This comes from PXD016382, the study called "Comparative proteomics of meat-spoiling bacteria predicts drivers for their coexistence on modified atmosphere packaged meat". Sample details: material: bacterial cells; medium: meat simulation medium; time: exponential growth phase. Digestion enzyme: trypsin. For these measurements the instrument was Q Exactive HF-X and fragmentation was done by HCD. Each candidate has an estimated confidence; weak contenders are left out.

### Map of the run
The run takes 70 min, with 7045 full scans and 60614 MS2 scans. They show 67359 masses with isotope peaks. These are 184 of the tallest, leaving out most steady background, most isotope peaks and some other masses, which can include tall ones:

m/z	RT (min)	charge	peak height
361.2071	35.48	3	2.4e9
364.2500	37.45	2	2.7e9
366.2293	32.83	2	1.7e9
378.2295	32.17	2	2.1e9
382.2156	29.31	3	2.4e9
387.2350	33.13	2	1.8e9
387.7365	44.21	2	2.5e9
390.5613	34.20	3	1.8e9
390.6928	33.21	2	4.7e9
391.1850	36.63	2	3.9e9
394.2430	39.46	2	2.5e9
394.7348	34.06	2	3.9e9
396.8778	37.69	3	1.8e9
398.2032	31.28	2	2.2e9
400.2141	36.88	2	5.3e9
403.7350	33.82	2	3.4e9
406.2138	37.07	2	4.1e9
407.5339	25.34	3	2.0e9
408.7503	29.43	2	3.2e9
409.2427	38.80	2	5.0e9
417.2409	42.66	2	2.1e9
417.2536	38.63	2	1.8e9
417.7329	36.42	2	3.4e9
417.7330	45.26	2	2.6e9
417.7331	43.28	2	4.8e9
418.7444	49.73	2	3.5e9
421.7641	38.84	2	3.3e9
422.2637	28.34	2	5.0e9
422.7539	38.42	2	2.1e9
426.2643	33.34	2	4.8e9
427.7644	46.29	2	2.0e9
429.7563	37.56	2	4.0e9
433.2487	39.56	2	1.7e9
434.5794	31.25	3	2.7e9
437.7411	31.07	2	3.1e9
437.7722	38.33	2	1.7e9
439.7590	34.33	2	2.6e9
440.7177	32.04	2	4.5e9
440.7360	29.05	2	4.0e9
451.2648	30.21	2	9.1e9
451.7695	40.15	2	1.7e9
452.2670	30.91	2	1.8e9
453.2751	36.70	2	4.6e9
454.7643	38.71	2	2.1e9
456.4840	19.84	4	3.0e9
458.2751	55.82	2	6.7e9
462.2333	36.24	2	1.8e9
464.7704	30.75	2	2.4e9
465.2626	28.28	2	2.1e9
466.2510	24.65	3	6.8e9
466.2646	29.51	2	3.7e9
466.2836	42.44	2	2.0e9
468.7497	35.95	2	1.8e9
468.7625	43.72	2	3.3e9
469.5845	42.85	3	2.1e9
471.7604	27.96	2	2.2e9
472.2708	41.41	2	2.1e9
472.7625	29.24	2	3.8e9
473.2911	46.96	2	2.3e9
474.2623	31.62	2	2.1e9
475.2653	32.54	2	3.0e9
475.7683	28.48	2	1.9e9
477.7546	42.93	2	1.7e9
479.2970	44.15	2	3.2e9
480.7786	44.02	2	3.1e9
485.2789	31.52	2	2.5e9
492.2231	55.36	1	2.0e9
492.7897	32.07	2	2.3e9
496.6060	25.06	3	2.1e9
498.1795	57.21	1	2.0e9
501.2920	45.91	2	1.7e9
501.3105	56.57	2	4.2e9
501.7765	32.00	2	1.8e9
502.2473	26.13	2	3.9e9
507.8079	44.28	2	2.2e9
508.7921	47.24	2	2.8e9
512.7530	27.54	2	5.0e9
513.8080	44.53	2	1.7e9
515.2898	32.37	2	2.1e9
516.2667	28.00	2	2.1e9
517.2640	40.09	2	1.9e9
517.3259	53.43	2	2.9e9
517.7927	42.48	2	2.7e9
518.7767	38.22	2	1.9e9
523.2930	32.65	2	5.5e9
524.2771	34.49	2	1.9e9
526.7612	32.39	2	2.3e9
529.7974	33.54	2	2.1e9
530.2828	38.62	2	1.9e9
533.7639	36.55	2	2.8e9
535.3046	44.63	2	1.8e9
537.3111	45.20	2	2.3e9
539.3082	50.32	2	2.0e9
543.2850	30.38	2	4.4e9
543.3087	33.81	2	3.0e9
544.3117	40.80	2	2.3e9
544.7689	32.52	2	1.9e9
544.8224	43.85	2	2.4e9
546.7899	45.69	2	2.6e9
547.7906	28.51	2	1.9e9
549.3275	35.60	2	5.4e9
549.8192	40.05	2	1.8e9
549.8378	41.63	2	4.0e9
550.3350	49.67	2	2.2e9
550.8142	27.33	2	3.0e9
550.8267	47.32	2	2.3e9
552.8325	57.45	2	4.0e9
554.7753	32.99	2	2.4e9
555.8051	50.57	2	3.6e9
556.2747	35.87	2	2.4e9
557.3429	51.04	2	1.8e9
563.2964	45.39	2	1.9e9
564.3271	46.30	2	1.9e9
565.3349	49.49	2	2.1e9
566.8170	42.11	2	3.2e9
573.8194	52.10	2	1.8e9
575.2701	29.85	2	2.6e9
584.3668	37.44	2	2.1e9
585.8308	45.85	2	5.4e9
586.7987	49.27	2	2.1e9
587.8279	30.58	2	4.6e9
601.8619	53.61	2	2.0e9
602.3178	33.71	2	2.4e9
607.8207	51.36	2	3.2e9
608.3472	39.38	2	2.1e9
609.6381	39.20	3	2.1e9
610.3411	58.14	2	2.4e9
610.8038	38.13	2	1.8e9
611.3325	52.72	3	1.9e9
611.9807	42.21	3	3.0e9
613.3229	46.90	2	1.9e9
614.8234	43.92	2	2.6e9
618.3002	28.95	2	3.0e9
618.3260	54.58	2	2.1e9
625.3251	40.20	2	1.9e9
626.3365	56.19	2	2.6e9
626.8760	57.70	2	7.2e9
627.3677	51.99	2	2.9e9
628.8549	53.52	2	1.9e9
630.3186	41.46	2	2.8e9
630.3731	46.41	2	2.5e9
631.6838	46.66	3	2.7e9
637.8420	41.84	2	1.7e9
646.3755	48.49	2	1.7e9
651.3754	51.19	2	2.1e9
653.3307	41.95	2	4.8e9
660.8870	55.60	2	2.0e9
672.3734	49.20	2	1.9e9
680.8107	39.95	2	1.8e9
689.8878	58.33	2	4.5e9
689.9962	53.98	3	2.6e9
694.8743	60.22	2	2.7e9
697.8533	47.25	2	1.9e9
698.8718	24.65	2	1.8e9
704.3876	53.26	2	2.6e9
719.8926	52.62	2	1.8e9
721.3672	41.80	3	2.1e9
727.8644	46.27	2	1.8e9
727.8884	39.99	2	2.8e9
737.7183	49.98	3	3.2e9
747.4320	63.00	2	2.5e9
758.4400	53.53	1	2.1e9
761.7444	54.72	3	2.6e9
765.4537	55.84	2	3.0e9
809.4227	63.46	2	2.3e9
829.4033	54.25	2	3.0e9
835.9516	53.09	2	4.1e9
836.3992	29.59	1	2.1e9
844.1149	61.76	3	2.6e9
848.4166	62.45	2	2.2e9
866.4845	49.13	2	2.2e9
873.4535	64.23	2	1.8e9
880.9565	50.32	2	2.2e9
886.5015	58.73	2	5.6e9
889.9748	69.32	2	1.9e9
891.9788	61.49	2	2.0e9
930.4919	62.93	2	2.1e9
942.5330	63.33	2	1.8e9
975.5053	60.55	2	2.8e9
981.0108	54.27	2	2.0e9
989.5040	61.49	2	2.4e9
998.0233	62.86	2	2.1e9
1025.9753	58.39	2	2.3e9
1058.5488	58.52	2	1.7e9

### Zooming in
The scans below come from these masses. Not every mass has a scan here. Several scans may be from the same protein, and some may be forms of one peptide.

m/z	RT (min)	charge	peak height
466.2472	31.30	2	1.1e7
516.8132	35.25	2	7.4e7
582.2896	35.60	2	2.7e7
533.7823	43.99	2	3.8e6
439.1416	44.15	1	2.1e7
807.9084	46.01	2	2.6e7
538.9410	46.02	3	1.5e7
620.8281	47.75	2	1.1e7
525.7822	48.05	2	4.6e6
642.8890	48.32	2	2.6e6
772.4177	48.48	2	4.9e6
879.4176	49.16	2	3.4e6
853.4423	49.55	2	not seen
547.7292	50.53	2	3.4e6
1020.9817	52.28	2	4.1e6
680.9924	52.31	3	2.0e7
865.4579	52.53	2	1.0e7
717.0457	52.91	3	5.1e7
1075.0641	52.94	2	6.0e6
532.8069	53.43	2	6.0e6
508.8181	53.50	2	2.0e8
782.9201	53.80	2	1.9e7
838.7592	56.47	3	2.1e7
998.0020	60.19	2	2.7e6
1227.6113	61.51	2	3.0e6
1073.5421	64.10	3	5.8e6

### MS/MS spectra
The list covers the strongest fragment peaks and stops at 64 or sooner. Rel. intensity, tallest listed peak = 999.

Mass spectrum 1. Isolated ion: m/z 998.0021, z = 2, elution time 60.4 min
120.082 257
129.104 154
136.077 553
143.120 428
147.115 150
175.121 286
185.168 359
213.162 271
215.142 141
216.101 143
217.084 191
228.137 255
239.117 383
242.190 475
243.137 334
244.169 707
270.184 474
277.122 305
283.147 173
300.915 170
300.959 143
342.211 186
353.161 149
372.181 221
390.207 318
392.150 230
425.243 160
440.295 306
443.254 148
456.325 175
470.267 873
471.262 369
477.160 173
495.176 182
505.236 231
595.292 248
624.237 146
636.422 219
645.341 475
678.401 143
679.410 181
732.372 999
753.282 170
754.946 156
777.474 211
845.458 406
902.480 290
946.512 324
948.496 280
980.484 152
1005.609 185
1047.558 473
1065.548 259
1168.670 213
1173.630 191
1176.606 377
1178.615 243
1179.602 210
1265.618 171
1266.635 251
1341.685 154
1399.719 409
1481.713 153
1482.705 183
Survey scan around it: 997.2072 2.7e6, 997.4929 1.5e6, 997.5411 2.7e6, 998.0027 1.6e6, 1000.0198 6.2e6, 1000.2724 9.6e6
Matches: not identified

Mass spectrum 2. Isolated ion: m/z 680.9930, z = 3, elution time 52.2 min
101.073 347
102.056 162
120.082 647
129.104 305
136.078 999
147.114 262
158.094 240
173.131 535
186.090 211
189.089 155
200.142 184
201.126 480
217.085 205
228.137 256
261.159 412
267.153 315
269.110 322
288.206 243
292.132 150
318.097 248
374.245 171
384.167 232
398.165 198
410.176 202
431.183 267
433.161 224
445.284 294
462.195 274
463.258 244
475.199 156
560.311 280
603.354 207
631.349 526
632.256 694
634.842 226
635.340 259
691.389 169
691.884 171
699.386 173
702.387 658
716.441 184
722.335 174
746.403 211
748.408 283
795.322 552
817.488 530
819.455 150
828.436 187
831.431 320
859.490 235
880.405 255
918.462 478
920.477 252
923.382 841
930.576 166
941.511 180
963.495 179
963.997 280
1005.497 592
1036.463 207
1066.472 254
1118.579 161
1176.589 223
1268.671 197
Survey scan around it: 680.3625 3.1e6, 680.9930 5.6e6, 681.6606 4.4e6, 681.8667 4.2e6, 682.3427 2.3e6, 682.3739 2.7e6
Matches:
* MHSEFYQLSSEAADALNK (0.99)
Source protein: a variant or close relative of S-adenosylmethionine:tRNA ribosyltransferase-isomerase (queA, A0ABP2B6A9)
Matched peaks: Imm-Y at 136.078, b7 at 923.382, b5 at 632.256, y7 at 702.387, Imm-F at 120.082, y10 at 1005.497, b6 at 795.322, int. LS-CO at 173.131, y6 at 631.349, int. LS at 201.126, y9 at 918.462, y2 at 261.159, Imm-Q at 101.073, b2 at 269.110, y8 at 831.431, y1-H2O at 129.104, y4 at 445.284, y5 at 560.311, b7 2+ at 462.195, y1 at 147.114, int. LN at 228.137, b8 at 1036.463, int. SE at 217.085, b6 2+ at 398.165, int. LN-CO at 200.142, y3 at 374.245, Imm-E at 102.056, y11 at 1118.579, int. YQ at 292.132
Another precursor seems to contribute: STDEITLVTDIR, 2+, precursor 681.87. Ions: b2 at 189.089, y2 at 288.206, b4 at 433.161, y5 at 603.354, y6 at 716.441, y7 at 817.488, y8 at 930.576

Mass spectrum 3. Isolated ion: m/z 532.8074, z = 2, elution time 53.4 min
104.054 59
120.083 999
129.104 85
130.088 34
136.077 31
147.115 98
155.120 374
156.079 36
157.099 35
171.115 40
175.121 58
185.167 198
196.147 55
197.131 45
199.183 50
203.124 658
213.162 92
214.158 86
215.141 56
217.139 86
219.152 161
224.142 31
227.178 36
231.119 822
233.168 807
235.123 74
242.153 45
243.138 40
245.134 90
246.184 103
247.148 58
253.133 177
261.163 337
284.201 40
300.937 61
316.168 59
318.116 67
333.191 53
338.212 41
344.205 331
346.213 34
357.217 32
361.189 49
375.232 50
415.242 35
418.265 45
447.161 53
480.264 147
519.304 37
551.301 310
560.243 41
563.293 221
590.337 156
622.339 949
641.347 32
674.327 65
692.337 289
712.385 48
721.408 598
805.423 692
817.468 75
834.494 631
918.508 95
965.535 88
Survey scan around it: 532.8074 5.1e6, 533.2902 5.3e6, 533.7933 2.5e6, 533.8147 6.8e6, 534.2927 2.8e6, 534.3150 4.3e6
Matches:
* VMLVAAFTGR (0.99)
Source protein: S-adenosylmethionine:tRNA ribosyltransferase-isomerase (queA, A0ABP2B6A9)
Matched peaks: Imm-F at 120.083, y6 at 622.339, b2 at 231.119, a2 at 203.124, y8 at 834.494, y7 at 721.408, b3 at 344.205, y5 at 551.301, int. LV-CO at 185.167, y4 at 480.264, int. LV at 213.162, int. ML at 245.134, y9 at 965.535, int. ML-CO at 217.139, y8-NH3 at 817.468, y3-NH3 at 316.168, Imm-M at 104.054, y1 at 175.121, y3 at 333.191, int. VAA at 242.153, int. LVA at 284.201, int. VA at 171.115, int. MLVA at 415.242

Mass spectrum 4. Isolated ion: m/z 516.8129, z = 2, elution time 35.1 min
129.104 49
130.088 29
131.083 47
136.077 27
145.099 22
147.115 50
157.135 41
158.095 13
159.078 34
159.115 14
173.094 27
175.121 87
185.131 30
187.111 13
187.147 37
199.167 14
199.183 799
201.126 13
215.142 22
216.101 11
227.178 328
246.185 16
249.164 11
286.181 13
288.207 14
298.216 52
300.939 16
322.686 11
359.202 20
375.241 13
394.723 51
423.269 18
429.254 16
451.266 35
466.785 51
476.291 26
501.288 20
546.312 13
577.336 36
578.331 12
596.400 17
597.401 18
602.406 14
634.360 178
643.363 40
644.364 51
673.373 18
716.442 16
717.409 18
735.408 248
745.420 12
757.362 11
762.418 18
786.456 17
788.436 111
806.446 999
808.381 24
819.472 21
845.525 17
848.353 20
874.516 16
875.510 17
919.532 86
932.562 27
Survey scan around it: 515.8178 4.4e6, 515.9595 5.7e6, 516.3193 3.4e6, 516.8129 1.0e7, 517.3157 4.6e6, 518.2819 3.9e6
Matches:
* IIATGTTSIR (0.99)
Source protein: S-adenosylmethionine:tRNA ribosyltransferase-isomerase (queA, A0ABP2B6A9)
Matched peaks: y8 at 806.446, a2 at 199.183, b2 at 227.178, y7 at 735.408, y6 at 634.360, y8-H2O at 788.436, y1 at 175.121, y9 at 919.532, b3 at 298.216, y8-H2O 2+ at 394.723, int. TG-CO at 131.083, int. IA-CO at 157.135, y5 at 577.336, y9-H2O 2+ at 451.266, int. TG at 159.078, int. IA at 185.131, int. AT at 173.094, y4 at 476.291, int. AT-CO at 145.099, y7-H2O 2+ at 359.202, y2 at 288.207, int. IAT at 286.181, y1-NH3 at 158.095, int. SI at 201.126, y3 at 375.241, b8 at 745.420

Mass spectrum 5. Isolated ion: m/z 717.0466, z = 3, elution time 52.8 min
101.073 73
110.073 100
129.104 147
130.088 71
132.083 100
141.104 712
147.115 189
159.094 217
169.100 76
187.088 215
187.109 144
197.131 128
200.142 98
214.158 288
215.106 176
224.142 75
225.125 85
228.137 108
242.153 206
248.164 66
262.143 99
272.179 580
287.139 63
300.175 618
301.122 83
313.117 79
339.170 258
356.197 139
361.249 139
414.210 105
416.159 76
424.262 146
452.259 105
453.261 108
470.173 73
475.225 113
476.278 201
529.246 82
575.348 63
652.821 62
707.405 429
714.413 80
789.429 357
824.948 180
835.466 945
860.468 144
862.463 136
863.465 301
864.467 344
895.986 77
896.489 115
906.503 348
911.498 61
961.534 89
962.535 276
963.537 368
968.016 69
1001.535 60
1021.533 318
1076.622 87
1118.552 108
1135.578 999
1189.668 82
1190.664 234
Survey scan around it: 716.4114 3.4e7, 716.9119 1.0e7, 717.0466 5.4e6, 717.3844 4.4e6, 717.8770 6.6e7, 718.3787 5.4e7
Matches:
* VDGSAAAPTAGLHWTPELLDK (0.90)
Source protein: S-adenosylmethionine:tRNA ribosyltransferase-isomerase (queA, A0ABP2B6A9)
Matched peaks: y5-H2O 2+ at 300.175, y14 2+ at 789.429, Imm-W at 159.094, int. AGL at 242.153, y1 at 147.115, y15 2+ at 824.948, b2 at 215.106, y1-H2O at 129.104, a2 at 187.109, y16 2+ at 860.468, y17 2+ iso1 at 896.489, Imm-H at 110.073, y2 at 262.143, y6 at 714.413, y17 2+ at 895.986, y1-NH3 at 130.088, y19 2+ at 968.016, int. GSAA at 287.139, y8 at 1001.535
Another precursor seems to contribute: LWNDAPYVDLTK, 2+, precursor 717.88. Ions: y2 at 248.164, y3 at 361.249, y4 at 476.278, b4 at 529.246, y5 at 575.348, y7 at 835.466, y8 at 906.503, y9 at 1021.533, y10 at 1135.578

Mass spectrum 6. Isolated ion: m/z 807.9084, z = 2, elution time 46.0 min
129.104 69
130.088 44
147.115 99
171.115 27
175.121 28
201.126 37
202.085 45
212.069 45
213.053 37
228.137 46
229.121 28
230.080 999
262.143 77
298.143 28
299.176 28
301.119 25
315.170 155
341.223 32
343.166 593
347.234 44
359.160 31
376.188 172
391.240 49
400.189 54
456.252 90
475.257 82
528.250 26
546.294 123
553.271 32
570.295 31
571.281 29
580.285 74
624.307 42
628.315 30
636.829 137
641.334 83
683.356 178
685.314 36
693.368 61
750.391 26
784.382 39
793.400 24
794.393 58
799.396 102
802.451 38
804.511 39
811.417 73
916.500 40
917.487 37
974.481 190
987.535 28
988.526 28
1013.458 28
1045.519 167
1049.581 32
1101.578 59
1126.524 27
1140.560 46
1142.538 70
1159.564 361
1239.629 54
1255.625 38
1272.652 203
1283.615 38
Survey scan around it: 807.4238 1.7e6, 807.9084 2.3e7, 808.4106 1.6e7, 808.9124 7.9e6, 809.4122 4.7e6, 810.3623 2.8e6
Matches:
* DNILNAYQHAVNDK (0.99)
Source protein: a variant or close relative of S-adenosylmethionine:tRNA ribosyltransferase-isomerase (queA, A0ABP2B6A9)
Matched peaks: b2 at 230.080, b3 at 343.166, y10 at 1159.564, y11 at 1272.652, y8 at 974.481, y6 at 683.356, y3 at 376.188, y9 at 1045.519, a3 at 315.170, y11 2+ at 636.829, y5 at 546.294, precursor-NH3 2+ at 799.396, y1 at 147.115, b4 at 456.252, b6 at 641.334, y4 at 475.257, y2 at 262.143, y10 2+ at 580.285, y7 at 811.417, y10-NH3 at 1142.538, y1-H2O at 129.104, y12 2+ at 693.368, y7-NH3 at 794.393, int. AVND at 400.189, b11 at 1239.629, int. NI at 228.137, b10 at 1140.560, a2 at 202.085, b2-H2O at 212.069, y1-NH3 at 130.088, b6-NH3 at 624.307, y11-NH3 at 1255.625, b2-NH3 at 213.053, int. NIL at 341.223, b5-NH3 at 553.271, y3-NH3 at 359.160, b5 at 570.295, y11-NH3 2+ at 628.315, y10-H2O 2+ at 571.281, int. LNA at 299.176, int. AV at 171.115, y13 2+ at 750.391, y7-H2O at 793.400

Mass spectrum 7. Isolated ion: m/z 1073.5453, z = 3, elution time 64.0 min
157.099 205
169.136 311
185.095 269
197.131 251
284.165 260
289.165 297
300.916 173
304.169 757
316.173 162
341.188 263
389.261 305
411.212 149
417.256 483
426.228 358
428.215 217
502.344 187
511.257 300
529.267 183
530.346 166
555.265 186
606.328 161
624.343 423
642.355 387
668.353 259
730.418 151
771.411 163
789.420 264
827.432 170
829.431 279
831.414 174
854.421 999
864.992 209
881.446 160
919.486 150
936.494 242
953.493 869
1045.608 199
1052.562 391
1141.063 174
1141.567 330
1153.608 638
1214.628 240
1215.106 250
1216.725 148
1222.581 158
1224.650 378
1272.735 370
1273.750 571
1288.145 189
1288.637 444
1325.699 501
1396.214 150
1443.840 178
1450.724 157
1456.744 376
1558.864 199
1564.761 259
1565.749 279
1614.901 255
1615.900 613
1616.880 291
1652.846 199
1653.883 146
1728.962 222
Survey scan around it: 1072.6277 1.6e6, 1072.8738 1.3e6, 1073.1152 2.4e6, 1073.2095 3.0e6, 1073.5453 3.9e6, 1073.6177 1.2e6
Matches:
* SPVGSTIFFGNDIDNPVMTATVVGELEHGGR as its M+2 isotope (0.90)
Source protein: S-adenosylmethionine:tRNA ribosyltransferase-isomerase (queA, A0ABP2B6A9)
Matched peaks: y8 at 854.421, y9 at 953.493, y11 at 1153.608, y13 at 1325.699, y24 2+ iso1 at 1288.637, b7-H2O at 624.343, y10 at 1052.562, b7 at 642.355, y12 at 1224.650, y14 at 1456.744, y4 at 426.228, y22 2+ iso1 at 1141.567, int. PV-CO at 169.136, b6-H2O at 511.257, y3 at 289.165, b2 at 185.095, b8 at 789.420, b4 at 341.188, b3 at 284.165, y6 at 668.353, b15 at 1564.761, int. PV at 197.131, b9 at 936.494, b5 at 428.215, a2 at 157.099, y16 at 1652.846, y24 2+ at 1288.145, y5 at 555.265, b6 at 529.267, y22 2+ at 1141.063, b8-H2O at 771.411, b12 at 1222.581, b14 at 1450.724

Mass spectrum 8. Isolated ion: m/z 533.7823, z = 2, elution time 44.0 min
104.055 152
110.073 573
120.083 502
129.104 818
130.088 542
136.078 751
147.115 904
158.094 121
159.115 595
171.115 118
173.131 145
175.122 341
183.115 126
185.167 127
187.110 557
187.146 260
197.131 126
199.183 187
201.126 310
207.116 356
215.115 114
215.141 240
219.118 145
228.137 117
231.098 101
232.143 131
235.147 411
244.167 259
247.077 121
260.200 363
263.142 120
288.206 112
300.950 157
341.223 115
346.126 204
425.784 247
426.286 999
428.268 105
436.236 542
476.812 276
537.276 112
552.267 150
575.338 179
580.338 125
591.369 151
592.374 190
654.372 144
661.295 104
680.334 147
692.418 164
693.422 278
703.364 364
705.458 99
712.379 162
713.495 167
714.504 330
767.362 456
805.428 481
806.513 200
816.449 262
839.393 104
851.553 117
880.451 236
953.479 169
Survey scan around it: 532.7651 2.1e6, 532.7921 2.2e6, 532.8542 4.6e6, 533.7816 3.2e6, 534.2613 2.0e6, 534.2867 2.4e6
Matches:
* SVISQM[Oxidation]VMR (0.60)
* SVISQMVM[Oxidation]R (0.40)
Same sequence; the site is what is uncertain.
Source protein: Sortase A, LPXTG specific (C122C_1793, A0ABP2B151)
Matched peaks, assuming the first: a2 at 159.115, b2 at 187.110, y6 at 767.362, y6-CH4SO at 703.364, y1 at 175.122, y7-CH4SO at 816.449, y7 at 880.451, Imm-M at 104.055, y4 at 552.267, y5 at 680.334, y1-NH3 at 158.094

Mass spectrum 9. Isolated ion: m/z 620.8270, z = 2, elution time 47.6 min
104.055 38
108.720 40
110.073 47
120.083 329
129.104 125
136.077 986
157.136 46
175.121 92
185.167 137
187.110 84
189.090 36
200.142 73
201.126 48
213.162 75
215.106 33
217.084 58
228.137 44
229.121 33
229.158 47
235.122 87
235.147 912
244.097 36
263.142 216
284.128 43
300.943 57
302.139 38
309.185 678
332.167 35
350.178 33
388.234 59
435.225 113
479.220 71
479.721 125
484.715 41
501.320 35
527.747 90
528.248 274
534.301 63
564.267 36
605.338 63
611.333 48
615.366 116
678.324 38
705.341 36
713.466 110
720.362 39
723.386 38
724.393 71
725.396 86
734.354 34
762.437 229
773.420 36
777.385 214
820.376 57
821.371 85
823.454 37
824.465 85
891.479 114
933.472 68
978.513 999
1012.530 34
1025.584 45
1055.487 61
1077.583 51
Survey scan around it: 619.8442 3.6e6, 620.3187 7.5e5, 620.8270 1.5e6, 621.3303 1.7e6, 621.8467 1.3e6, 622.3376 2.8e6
Matches:
* YVSEFNLNVR (0.99)
Source protein: Sortase A, LPXTG specific (C122C_1793, A0ABP2B151)
Matched peaks: y8 at 978.513, Imm-Y at 136.077, a2 at 235.147, Imm-F at 120.083, y6 at 762.437, b2 at 263.142, y5 at 615.366, y7 at 891.479, y1 at 175.121, int. VS at 187.110, int. NL-CO at 200.142, b4 at 479.220, y3 at 388.234, int. SE at 217.084, y9 at 1077.583, int. NL at 228.137, int. SE-CO at 189.090, y4 at 501.320, b3-H2O at 332.167, b3 at 350.178

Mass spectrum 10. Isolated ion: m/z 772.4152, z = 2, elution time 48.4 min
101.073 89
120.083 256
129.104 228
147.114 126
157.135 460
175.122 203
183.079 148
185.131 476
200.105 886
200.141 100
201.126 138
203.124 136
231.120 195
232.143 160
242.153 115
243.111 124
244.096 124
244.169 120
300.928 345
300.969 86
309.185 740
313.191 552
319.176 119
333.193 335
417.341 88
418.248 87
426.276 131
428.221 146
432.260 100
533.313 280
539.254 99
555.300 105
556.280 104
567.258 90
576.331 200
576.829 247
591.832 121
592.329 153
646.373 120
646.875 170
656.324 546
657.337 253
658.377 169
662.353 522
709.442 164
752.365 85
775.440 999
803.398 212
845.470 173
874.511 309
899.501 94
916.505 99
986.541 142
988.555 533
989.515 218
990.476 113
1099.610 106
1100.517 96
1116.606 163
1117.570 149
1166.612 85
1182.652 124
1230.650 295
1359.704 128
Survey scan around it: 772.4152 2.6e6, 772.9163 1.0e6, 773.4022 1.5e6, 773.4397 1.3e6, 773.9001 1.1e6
Matches:
* ALENQNVIETVTGR (0.99)
Source protein: GntR family transcriptional regulator (C122C_1718, A0A9Q3XT29)
Matched peaks: y7 at 775.440, y9 at 988.555, y6 at 662.353, b2 at 185.131, a2 at 157.135, y3 at 333.193, y8 at 874.511, y11 at 1230.650, y5 at 533.313, y1 at 175.122, y10 at 1116.606, y2 at 232.143, b4 at 428.221, y12 at 1359.704, b5 at 556.280, y4 at 432.260, b5-NH3 at 539.254, Imm-Q at 101.073, b7-NH3 at 752.365
Another precursor seems to contribute: VEDTGQAGAWLVSGR, 2+, precursor 773.40. Ions: y3 at 319.176, y4 at 418.248, y8 at 845.470, y9 at 916.505

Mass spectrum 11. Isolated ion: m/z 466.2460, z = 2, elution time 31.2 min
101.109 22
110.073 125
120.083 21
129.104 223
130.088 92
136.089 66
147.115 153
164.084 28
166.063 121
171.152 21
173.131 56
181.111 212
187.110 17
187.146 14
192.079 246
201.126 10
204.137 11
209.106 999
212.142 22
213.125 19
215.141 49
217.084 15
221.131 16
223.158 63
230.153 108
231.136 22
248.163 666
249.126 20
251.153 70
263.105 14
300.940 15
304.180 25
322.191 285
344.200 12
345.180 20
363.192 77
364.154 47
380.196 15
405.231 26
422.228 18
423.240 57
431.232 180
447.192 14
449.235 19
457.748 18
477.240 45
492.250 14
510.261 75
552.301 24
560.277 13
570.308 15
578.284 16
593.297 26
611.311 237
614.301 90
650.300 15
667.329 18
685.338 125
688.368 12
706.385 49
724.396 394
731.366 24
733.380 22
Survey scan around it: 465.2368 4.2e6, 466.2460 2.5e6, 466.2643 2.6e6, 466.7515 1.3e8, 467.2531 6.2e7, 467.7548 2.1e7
Matches:
* KSTNDHTK as its M+1 isotope (0.50)
Source protein: Sortase A, LPXTG specific (C122C_1793, A0ABP2B151), if the peptide is right
Matched peaks: y2 at 248.163, y1-H2O at 129.104, b4 at 431.232, y1 at 147.115, Imm-H at 110.073, y2-H2O at 230.153, y1-NH3 at 130.088, y5 at 614.301, y2-NH3 at 231.136, a1 at 101.109

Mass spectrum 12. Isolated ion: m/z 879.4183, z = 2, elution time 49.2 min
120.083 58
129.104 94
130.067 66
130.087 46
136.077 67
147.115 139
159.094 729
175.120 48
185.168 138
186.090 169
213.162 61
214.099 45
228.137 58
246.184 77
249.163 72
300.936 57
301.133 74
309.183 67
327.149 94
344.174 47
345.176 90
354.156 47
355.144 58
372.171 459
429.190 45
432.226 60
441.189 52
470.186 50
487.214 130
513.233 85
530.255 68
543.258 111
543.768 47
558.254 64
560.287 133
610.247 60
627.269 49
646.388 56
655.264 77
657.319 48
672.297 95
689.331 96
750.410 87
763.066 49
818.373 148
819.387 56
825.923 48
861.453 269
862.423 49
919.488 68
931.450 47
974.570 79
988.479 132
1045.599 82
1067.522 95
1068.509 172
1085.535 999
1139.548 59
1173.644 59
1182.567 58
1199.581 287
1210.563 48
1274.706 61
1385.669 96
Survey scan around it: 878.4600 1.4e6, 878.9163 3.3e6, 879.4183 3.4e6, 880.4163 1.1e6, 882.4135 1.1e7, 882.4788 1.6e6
Matches:
* ANWWNPGIEEGANGNK as its M+1 isotope (0.99)
Source protein: Sortase A, LPXTG specific (C122C_1793, A0ABP2B151)
Matched peaks: y11 at 1085.535, Imm-W at 159.094, b3 at 372.171, y12 at 1199.581, b9 at 1068.509, b2 at 186.090, y8 at 818.373, y1 at 147.115, y6 at 560.287, y10 at 988.479, int. NWW at 487.214, y6-NH3 at 543.258, y13 at 1385.669, y7 at 689.331, b5 at 672.297, y11-H2O at 1067.522, y1-H2O at 129.104, b5-NH3 at 655.264, int. NW at 301.133, a4 at 530.255, b4 at 558.254, y4 at 432.226, b3-NH3 at 355.144, a3 at 344.174, b3-H2O at 354.156, y1-NH3 at 130.087

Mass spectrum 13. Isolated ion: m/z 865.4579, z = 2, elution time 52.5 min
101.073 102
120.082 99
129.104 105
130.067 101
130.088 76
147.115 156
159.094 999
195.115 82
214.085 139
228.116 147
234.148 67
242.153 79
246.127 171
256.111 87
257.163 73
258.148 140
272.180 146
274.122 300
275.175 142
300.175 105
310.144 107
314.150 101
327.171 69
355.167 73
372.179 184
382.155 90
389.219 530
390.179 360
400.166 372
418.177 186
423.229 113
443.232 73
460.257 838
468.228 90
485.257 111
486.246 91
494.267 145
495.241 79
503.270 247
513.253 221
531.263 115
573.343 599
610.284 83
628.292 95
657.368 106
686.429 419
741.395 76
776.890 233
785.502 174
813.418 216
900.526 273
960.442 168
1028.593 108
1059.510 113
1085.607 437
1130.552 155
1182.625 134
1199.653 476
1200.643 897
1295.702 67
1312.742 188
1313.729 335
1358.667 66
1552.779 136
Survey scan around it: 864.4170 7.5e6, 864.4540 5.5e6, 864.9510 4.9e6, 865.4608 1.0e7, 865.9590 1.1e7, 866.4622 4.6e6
Matches:
* GSSWLNGQDVLLANQK (0.99)
Source protein: Sortase A, LPXTG specific (C122C_1793, A0ABP2B151)
Matched peaks: Imm-W at 159.094, y4 at 460.257, y5 at 573.343, y3 at 389.219, y11 at 1199.653, y10 at 1085.607, y6 at 686.429, b4-H2O at 400.166, a4 at 390.179, int. SW at 274.122, y8 at 900.526, a5 at 503.270, b5-H2O at 513.253, y12 at 1312.742, b4 at 418.177, y7 at 785.502, int. SW-CO at 246.127, y1 at 147.115, int. WL-CO at 272.180, y2 at 275.175, y2-NH3 at 258.148, b3-H2O at 214.085, y11-NH3 at 1182.625, b5 at 531.263, y9 at 1028.593, int. WL at 300.175, y1-H2O at 129.104, Imm-Q at 101.073, int. ANQ at 314.150, int. SW-H2O at 256.111, y13-NH3 2+ at 741.395, y1-NH3 at 130.088, y4-NH3 at 443.232, y2-H2O at 257.163, y12-NH3 at 1295.702

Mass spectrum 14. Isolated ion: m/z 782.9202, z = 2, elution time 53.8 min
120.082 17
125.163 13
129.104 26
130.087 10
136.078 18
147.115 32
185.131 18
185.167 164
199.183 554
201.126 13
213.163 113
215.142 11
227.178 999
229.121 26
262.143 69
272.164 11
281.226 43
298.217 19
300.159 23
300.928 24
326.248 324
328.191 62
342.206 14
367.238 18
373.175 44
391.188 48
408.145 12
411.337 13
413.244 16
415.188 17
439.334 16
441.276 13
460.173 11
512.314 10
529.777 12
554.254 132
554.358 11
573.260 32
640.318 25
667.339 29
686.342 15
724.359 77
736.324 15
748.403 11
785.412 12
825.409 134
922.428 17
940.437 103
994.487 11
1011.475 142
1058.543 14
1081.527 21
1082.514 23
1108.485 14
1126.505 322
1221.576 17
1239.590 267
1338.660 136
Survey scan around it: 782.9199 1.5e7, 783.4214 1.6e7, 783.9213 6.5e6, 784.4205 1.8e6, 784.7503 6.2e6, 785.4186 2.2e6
Matches:
* LLVLDADTGLYEDK (0.99)
Source protein: S-adenosylmethionine:tRNA ribosyltransferase-isomerase (queA, A0ABP2B6A9)
Matched peaks: b2 at 227.178, a2 at 199.183, b3 at 326.248, y10 at 1126.505, y11 at 1239.590, int. LV-CO at 185.167, y9 at 1011.475, y12 at 1338.660, y7 at 825.409, y4 at 554.254, int. LV at 213.163, y8 at 940.437, y6 at 724.359, y2 at 262.143, int. VLD at 328.191, y3 at 391.188, y3-H2O at 373.175, y1 at 147.115, y5 at 667.339, int. LD at 229.121, y1-H2O at 129.104, int. LDA at 300.159, Imm-Y at 136.078, y8-H2O at 922.428, y11-H2O at 1221.576, int. LDAD at 415.188, b4 at 439.334, y10-H2O at 1108.485, a4 at 411.337, int. LD-CO at 201.126, int. LVLD at 441.276, int. YED at 408.145, int. TGL at 272.164, b5 at 554.358, y1-NH3 at 130.087

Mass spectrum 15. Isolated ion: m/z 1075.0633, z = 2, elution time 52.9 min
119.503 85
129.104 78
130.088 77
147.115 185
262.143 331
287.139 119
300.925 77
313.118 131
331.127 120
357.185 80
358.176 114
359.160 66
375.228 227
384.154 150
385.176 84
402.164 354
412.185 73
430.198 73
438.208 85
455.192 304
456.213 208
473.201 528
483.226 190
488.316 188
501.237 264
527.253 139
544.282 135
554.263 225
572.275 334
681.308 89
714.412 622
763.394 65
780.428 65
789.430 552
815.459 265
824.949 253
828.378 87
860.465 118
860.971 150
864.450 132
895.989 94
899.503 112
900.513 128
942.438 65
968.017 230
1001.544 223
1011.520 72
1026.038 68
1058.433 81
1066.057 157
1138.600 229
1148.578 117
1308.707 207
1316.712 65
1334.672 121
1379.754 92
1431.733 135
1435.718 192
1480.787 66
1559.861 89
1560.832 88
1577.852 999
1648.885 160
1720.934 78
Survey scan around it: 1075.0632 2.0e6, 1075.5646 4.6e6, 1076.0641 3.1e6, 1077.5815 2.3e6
The same neutral mass as scan 5, in a different charge state and at about the same time. The peaks in common include that scan's y2, y6, y8, y14 2+, y15 2+, y16 2+, y17 2+ and y19 2+.
Matches:
* VDGSAAAPTAGLHWTPELLDK (0.99)
Source protein: S-adenosylmethionine:tRNA ribosyltransferase-isomerase (queA, A0ABP2B6A9)
Matched peaks: y14 at 1577.852, y6 at 714.412, y14 2+ at 789.430, b7 at 572.275, y2 at 262.143, y7 at 815.459, b6 at 501.237, y15 2+ at 824.949, y19 2+ at 968.017, y9 at 1138.600, y3 at 375.228, b7-H2O at 554.263, y8 at 1001.544, y11 at 1308.707, b15 at 1435.718, b6-H2O at 483.226, y4 at 488.316, y1 at 147.115, y15 at 1648.885, precursor-H2O 2+ at 1066.057, y16 2+ iso1 at 860.971, a7 at 544.282, b14 at 1334.672, int. DGSA at 331.127, int. GSAA at 287.139, y16 2+ at 860.465, b13 at 1148.578, y17 2+ at 895.989, y12 at 1379.754, y14-H2O at 1559.861, y14-NH3 at 1560.832, y1-H2O at 129.104, y1-NH3 at 130.088, b5-H2O at 412.185, b5 at 430.198, b12 at 1011.520, y13 at 1480.787, b4 at 359.160, y14-H2O 2+ at 780.428

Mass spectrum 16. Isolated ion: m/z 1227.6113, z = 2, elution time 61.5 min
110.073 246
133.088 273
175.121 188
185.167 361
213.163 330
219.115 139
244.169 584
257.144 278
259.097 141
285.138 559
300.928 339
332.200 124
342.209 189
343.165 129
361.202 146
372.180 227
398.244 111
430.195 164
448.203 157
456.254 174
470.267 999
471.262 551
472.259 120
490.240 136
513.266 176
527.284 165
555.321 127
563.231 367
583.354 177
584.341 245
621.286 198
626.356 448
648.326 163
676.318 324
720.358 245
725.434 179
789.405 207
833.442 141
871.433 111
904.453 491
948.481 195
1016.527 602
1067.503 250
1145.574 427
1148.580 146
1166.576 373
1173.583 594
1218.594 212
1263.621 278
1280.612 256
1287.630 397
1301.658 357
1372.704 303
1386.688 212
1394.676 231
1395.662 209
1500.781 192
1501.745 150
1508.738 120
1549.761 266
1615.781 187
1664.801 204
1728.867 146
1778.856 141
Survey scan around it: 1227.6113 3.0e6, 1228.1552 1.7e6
Matches:
* HFYDILDYVNPGDAIVMNNSR as its M+1 isotope (0.90)
Source protein: S-adenosylmethionine:tRNA ribosyltransferase-isomerase (queA, A0ABP2B6A9)
Matched peaks: y11 at 1173.583, b2 at 285.138, y12 at 1287.630, b9 at 1166.576, b4 at 563.231, b5 at 676.318, a2 at 257.144, y14 at 1549.761, b10 at 1280.612, b8 at 1067.503, Imm-H at 110.073, y6 at 720.358, precursor-NH3 2+ at 1218.594, y13 at 1386.688, b6 at 789.405, y15 at 1664.801, y5 at 621.286, int. DIL at 342.209, y1 at 175.121, b3-H2O at 430.195, a5 at 648.326, b3 at 448.203, y7 at 833.442, y4 at 490.240

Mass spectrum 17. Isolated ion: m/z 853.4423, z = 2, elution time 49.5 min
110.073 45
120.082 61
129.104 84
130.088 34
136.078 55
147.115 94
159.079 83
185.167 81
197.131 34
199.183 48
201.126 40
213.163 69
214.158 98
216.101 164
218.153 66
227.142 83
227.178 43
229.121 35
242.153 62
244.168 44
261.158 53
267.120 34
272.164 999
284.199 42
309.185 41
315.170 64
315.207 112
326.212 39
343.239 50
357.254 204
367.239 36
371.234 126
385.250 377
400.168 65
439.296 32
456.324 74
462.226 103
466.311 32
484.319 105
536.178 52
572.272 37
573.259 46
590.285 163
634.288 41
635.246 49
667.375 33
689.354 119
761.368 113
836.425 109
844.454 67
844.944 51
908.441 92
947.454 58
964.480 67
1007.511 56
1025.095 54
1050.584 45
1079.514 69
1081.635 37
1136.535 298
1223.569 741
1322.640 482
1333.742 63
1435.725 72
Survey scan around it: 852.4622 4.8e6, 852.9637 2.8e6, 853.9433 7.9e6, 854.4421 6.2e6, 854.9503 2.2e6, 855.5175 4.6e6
Matches:
* [Gln->pyro-Glu]-QDHGDVWETLVKPAK (0.90)
Source protein: S-adenosylmethionine:tRNA ribosyltransferase-isomerase (queA, A0ABP2B6A9)
Matched peaks: y3 at 315.207, y1 at 147.115, y1-H2O at 129.104, y2 at 218.153, b5 at 536.178, b6 at 635.246, Imm-H at 110.073, y2-NH3 at 201.126, y1-NH3 at 130.088

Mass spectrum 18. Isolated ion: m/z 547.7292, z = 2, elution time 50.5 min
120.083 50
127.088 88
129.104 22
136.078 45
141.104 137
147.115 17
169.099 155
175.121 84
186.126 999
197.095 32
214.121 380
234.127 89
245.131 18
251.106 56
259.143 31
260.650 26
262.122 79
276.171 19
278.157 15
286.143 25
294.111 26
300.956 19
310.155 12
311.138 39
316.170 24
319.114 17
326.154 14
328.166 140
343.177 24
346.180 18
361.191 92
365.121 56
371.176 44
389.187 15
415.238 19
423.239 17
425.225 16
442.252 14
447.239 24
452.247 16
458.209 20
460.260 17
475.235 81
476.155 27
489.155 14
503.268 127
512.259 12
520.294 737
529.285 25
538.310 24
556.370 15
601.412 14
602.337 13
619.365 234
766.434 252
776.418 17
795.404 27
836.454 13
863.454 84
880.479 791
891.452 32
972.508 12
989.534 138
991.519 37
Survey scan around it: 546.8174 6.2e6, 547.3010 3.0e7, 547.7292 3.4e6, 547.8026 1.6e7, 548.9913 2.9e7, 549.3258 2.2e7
Matches: unknown

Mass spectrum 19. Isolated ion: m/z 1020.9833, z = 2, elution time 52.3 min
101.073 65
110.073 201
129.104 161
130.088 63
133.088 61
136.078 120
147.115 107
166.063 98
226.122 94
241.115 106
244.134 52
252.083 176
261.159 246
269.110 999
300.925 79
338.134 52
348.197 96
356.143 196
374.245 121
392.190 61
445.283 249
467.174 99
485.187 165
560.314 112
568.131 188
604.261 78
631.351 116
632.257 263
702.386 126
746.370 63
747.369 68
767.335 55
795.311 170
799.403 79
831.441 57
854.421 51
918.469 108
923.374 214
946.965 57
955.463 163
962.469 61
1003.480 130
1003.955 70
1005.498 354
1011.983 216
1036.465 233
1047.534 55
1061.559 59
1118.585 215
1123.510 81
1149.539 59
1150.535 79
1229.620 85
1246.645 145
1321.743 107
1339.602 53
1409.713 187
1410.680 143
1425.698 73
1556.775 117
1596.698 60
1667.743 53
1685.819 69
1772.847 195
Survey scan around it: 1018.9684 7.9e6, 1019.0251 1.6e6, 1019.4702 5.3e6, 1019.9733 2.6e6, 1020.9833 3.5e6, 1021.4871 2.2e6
The same neutral mass as scan 2, at another charge and at about the same time. Shared peaks include scan 2's y4, y5, y6, y7, y8, y9, y10 and y11.
Matches:
* MHSEFYQLSSEAADALNK (0.99)
Source protein: a variant or close relative of S-adenosylmethionine:tRNA ribosyltransferase-isomerase (queA, A0ABP2B6A9)
Matched peaks: b2 at 269.110, y10 at 1005.498, b5 at 632.257, y4 at 445.283, y2 at 261.159, b8 at 1036.465, precursor-H2O 2+ at 1011.983, y11 at 1118.585, b7 at 923.374, Imm-H at 110.073, b3 at 356.143, y16 at 1772.847, y13 at 1409.713, b4 at 485.187, y17 2+ at 955.463, y1-H2O at 129.104, y12 at 1246.645, y7 at 702.386, y3 at 374.245, Imm-Y at 136.078, y14 at 1556.775, y6 at 631.351, y5 at 560.314, y9 at 918.469, y1 at 147.115, a2 at 241.115, b4-H2O at 467.174, y12-NH3 at 1229.620, b9 at 1123.510, a5 at 604.261, y15 at 1685.819, Imm-Q at 101.073, y1-NH3 at 130.088, b14 at 1596.698, y8 at 831.441, y2-NH3 at 244.134, b3-H2O at 338.134

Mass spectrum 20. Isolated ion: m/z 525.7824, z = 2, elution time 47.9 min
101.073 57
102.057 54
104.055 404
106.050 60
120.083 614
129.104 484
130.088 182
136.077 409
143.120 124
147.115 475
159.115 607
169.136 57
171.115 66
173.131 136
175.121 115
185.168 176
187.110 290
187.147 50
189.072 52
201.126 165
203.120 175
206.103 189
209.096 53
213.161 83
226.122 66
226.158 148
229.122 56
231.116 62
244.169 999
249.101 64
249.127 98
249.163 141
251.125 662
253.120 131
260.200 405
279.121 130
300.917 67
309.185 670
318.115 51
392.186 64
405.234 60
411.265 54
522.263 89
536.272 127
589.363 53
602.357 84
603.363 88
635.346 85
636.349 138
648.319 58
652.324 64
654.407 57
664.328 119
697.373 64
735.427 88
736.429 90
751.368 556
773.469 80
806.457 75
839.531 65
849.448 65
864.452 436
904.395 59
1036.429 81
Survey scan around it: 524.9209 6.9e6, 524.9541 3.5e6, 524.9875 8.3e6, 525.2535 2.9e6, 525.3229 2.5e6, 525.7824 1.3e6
Matches:
* SVISQMVMR (0.99)
Source protein: Sortase A, LPXTG specific (C122C_1793, A0ABP2B151)
Matched peaks: a2 at 159.115, y6 at 751.368, y7 at 864.452, Imm-M at 104.055, b2 at 187.110, y4 at 536.272, y5 at 664.328, y1 at 175.121, y3 at 405.234, Imm-Q at 101.073

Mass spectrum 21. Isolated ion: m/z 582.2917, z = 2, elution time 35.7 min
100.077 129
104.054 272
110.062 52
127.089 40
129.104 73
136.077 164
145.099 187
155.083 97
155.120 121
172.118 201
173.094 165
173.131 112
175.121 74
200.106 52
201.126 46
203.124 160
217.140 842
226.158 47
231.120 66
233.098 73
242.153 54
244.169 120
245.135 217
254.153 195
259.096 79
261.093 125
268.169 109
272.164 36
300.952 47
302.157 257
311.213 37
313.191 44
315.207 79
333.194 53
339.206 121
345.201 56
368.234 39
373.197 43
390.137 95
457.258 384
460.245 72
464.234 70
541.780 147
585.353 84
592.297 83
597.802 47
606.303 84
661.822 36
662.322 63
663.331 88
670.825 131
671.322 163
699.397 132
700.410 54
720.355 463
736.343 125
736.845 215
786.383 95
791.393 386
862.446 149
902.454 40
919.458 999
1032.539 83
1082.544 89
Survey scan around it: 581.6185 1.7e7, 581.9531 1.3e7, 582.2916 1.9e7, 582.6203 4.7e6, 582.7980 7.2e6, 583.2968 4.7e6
Matches: no reliable match

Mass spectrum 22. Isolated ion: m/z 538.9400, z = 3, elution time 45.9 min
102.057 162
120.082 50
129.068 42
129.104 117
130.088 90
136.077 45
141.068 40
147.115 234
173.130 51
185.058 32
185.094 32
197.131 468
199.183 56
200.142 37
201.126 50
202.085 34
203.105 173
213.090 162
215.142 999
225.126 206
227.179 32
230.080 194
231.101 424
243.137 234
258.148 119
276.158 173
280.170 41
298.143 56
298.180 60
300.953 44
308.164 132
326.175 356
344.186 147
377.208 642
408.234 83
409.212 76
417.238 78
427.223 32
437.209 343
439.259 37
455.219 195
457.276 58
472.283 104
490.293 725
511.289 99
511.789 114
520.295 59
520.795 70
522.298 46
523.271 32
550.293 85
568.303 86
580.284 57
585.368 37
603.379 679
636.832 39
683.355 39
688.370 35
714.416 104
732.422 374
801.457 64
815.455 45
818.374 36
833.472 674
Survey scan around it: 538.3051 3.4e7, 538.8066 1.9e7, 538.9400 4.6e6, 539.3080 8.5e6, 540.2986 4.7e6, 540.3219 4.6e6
Same neutral mass as scan 6, at another charge and at about the same time. Recurring here: scan 6's b2, y1, y6, y10 2+ and y11 2+.
Matches:
* DNILNAYQHAVNDK (0.90)
Source protein: a variant or close relative of S-adenosylmethionine:tRNA ribosyltransferase-isomerase (queA, A0ABP2B6A9)
Matched peaks: y1 at 147.115, b2 at 230.080, y1-H2O at 129.104, y1-NH3 at 130.088, y10 2+ at 580.284, Imm-Y at 136.077, y11 2+ at 636.832, y6 at 683.355, a2 at 202.085

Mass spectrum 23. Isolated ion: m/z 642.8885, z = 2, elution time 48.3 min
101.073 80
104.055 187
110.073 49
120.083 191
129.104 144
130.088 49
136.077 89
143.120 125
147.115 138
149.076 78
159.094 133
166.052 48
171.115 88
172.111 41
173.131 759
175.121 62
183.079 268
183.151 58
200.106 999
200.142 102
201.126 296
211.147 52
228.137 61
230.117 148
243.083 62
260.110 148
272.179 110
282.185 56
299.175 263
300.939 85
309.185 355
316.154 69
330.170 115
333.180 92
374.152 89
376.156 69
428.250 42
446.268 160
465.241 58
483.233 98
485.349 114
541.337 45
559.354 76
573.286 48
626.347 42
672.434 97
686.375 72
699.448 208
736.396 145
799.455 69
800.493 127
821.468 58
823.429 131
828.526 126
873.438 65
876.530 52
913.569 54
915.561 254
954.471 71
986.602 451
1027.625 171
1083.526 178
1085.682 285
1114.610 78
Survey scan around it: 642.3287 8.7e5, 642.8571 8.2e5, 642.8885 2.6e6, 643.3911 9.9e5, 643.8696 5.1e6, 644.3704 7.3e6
Matches:
* AQVASGVLIIGEK (0.99)
Source protein: GntR family transcriptional regulator (C122C_1718, A0A9Q3XT29)
Matched peaks: b2 at 200.106, y10 at 986.602, y11 at 1085.682, b2-NH3 at 183.079, b3 at 299.175, y9 at 915.561, y4 at 446.268, y1-H2O at 129.104, y1 at 147.115, y8 at 828.526, y6 at 672.434, y3 at 333.180, Imm-Q at 101.073, y5 at 559.354, y3-NH3 at 316.154, y1-NH3 at 130.088, y5-H2O at 541.337, y4-H2O at 428.250, a2 at 172.111

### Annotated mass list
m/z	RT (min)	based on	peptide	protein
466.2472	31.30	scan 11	KSTNDHTK as its M+1 isotope (uncertain)	Sortase A, LPXTG specific (A0ABP2B151), if the peptide is right
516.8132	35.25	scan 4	IIATGTTSIR	queA
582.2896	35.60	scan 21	unknown	-
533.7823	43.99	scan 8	SVISQM[Oxidation]VMR (site uncertain)	Sortase A, LPXTG specific (A0ABP2B151)
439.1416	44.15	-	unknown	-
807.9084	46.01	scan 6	DNILNAYQHAVNDK	a variant or close relative of queA
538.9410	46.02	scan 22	DNILNAYQHAVNDK	a variant or close relative of queA
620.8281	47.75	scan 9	YVSEFNLNVR	Sortase A, LPXTG specific (A0ABP2B151)
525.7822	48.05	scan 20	SVISQMVMR	Sortase A, LPXTG specific (A0ABP2B151)
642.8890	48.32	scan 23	AQVASGVLIIGEK	GntR family transcriptional regulator (A0A9Q3XT29)
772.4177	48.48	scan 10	ALENQNVIETVTGR	GntR family transcriptional regulator (A0A9Q3XT29)
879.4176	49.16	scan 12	ANWWNPGIEEGANGNK as its M+1 isotope	Sortase A, LPXTG specific (A0ABP2B151)
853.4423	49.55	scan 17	[Gln->pyro-Glu]-QDHGDVWETLVKPAK	queA
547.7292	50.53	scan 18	unknown	-
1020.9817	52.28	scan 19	MHSEFYQLSSEAADALNK	a variant or close relative of queA
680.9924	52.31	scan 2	MHSEFYQLSSEAADALNK	a variant or close relative of queA
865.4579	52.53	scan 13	GSSWLNGQDVLLANQK	Sortase A, LPXTG specific (A0ABP2B151)
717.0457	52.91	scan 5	VDGSAAAPTAGLHWTPELLDK	queA
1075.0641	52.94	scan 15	VDGSAAAPTAGLHWTPELLDK	queA
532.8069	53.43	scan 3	VMLVAAFTGR	queA
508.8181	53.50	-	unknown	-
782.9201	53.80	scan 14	LLVLDADTGLYEDK	queA
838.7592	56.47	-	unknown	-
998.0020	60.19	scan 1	unknown	-
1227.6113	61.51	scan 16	HFYDILDYVNPGDAIVMNNSR as its M+1 isotope	queA
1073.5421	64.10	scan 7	SPVGSTIFFGNDIDNPVMTATVVGELEHGGR as its M+2 isotope	queA

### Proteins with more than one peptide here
- Scans 2, 3, 4, 5, 6, 7, 14, 15, 16, 17, 19 and 22: 9 peptides of S-adenosylmethionine:tRNA ribosyltransferase-isomerase (queA, A0ABP2B6A9) or of its close relatives.
- Scans 8, 9, 12, 13 and 20: 4 peptides of Sortase A, LPXTG specific (C122C_1793, A0ABP2B151). These scans cover residues 108-116, 211-226, 288-297 and 303-318 of its 322 residues. Scan 11 may belong here too.
- Scans 10 and 23: 2 peptides of GntR family transcriptional regulator (C122C_1718, A0A9Q3XT29). These scans cover residues 20-32 and 56-69 of its 133 residues.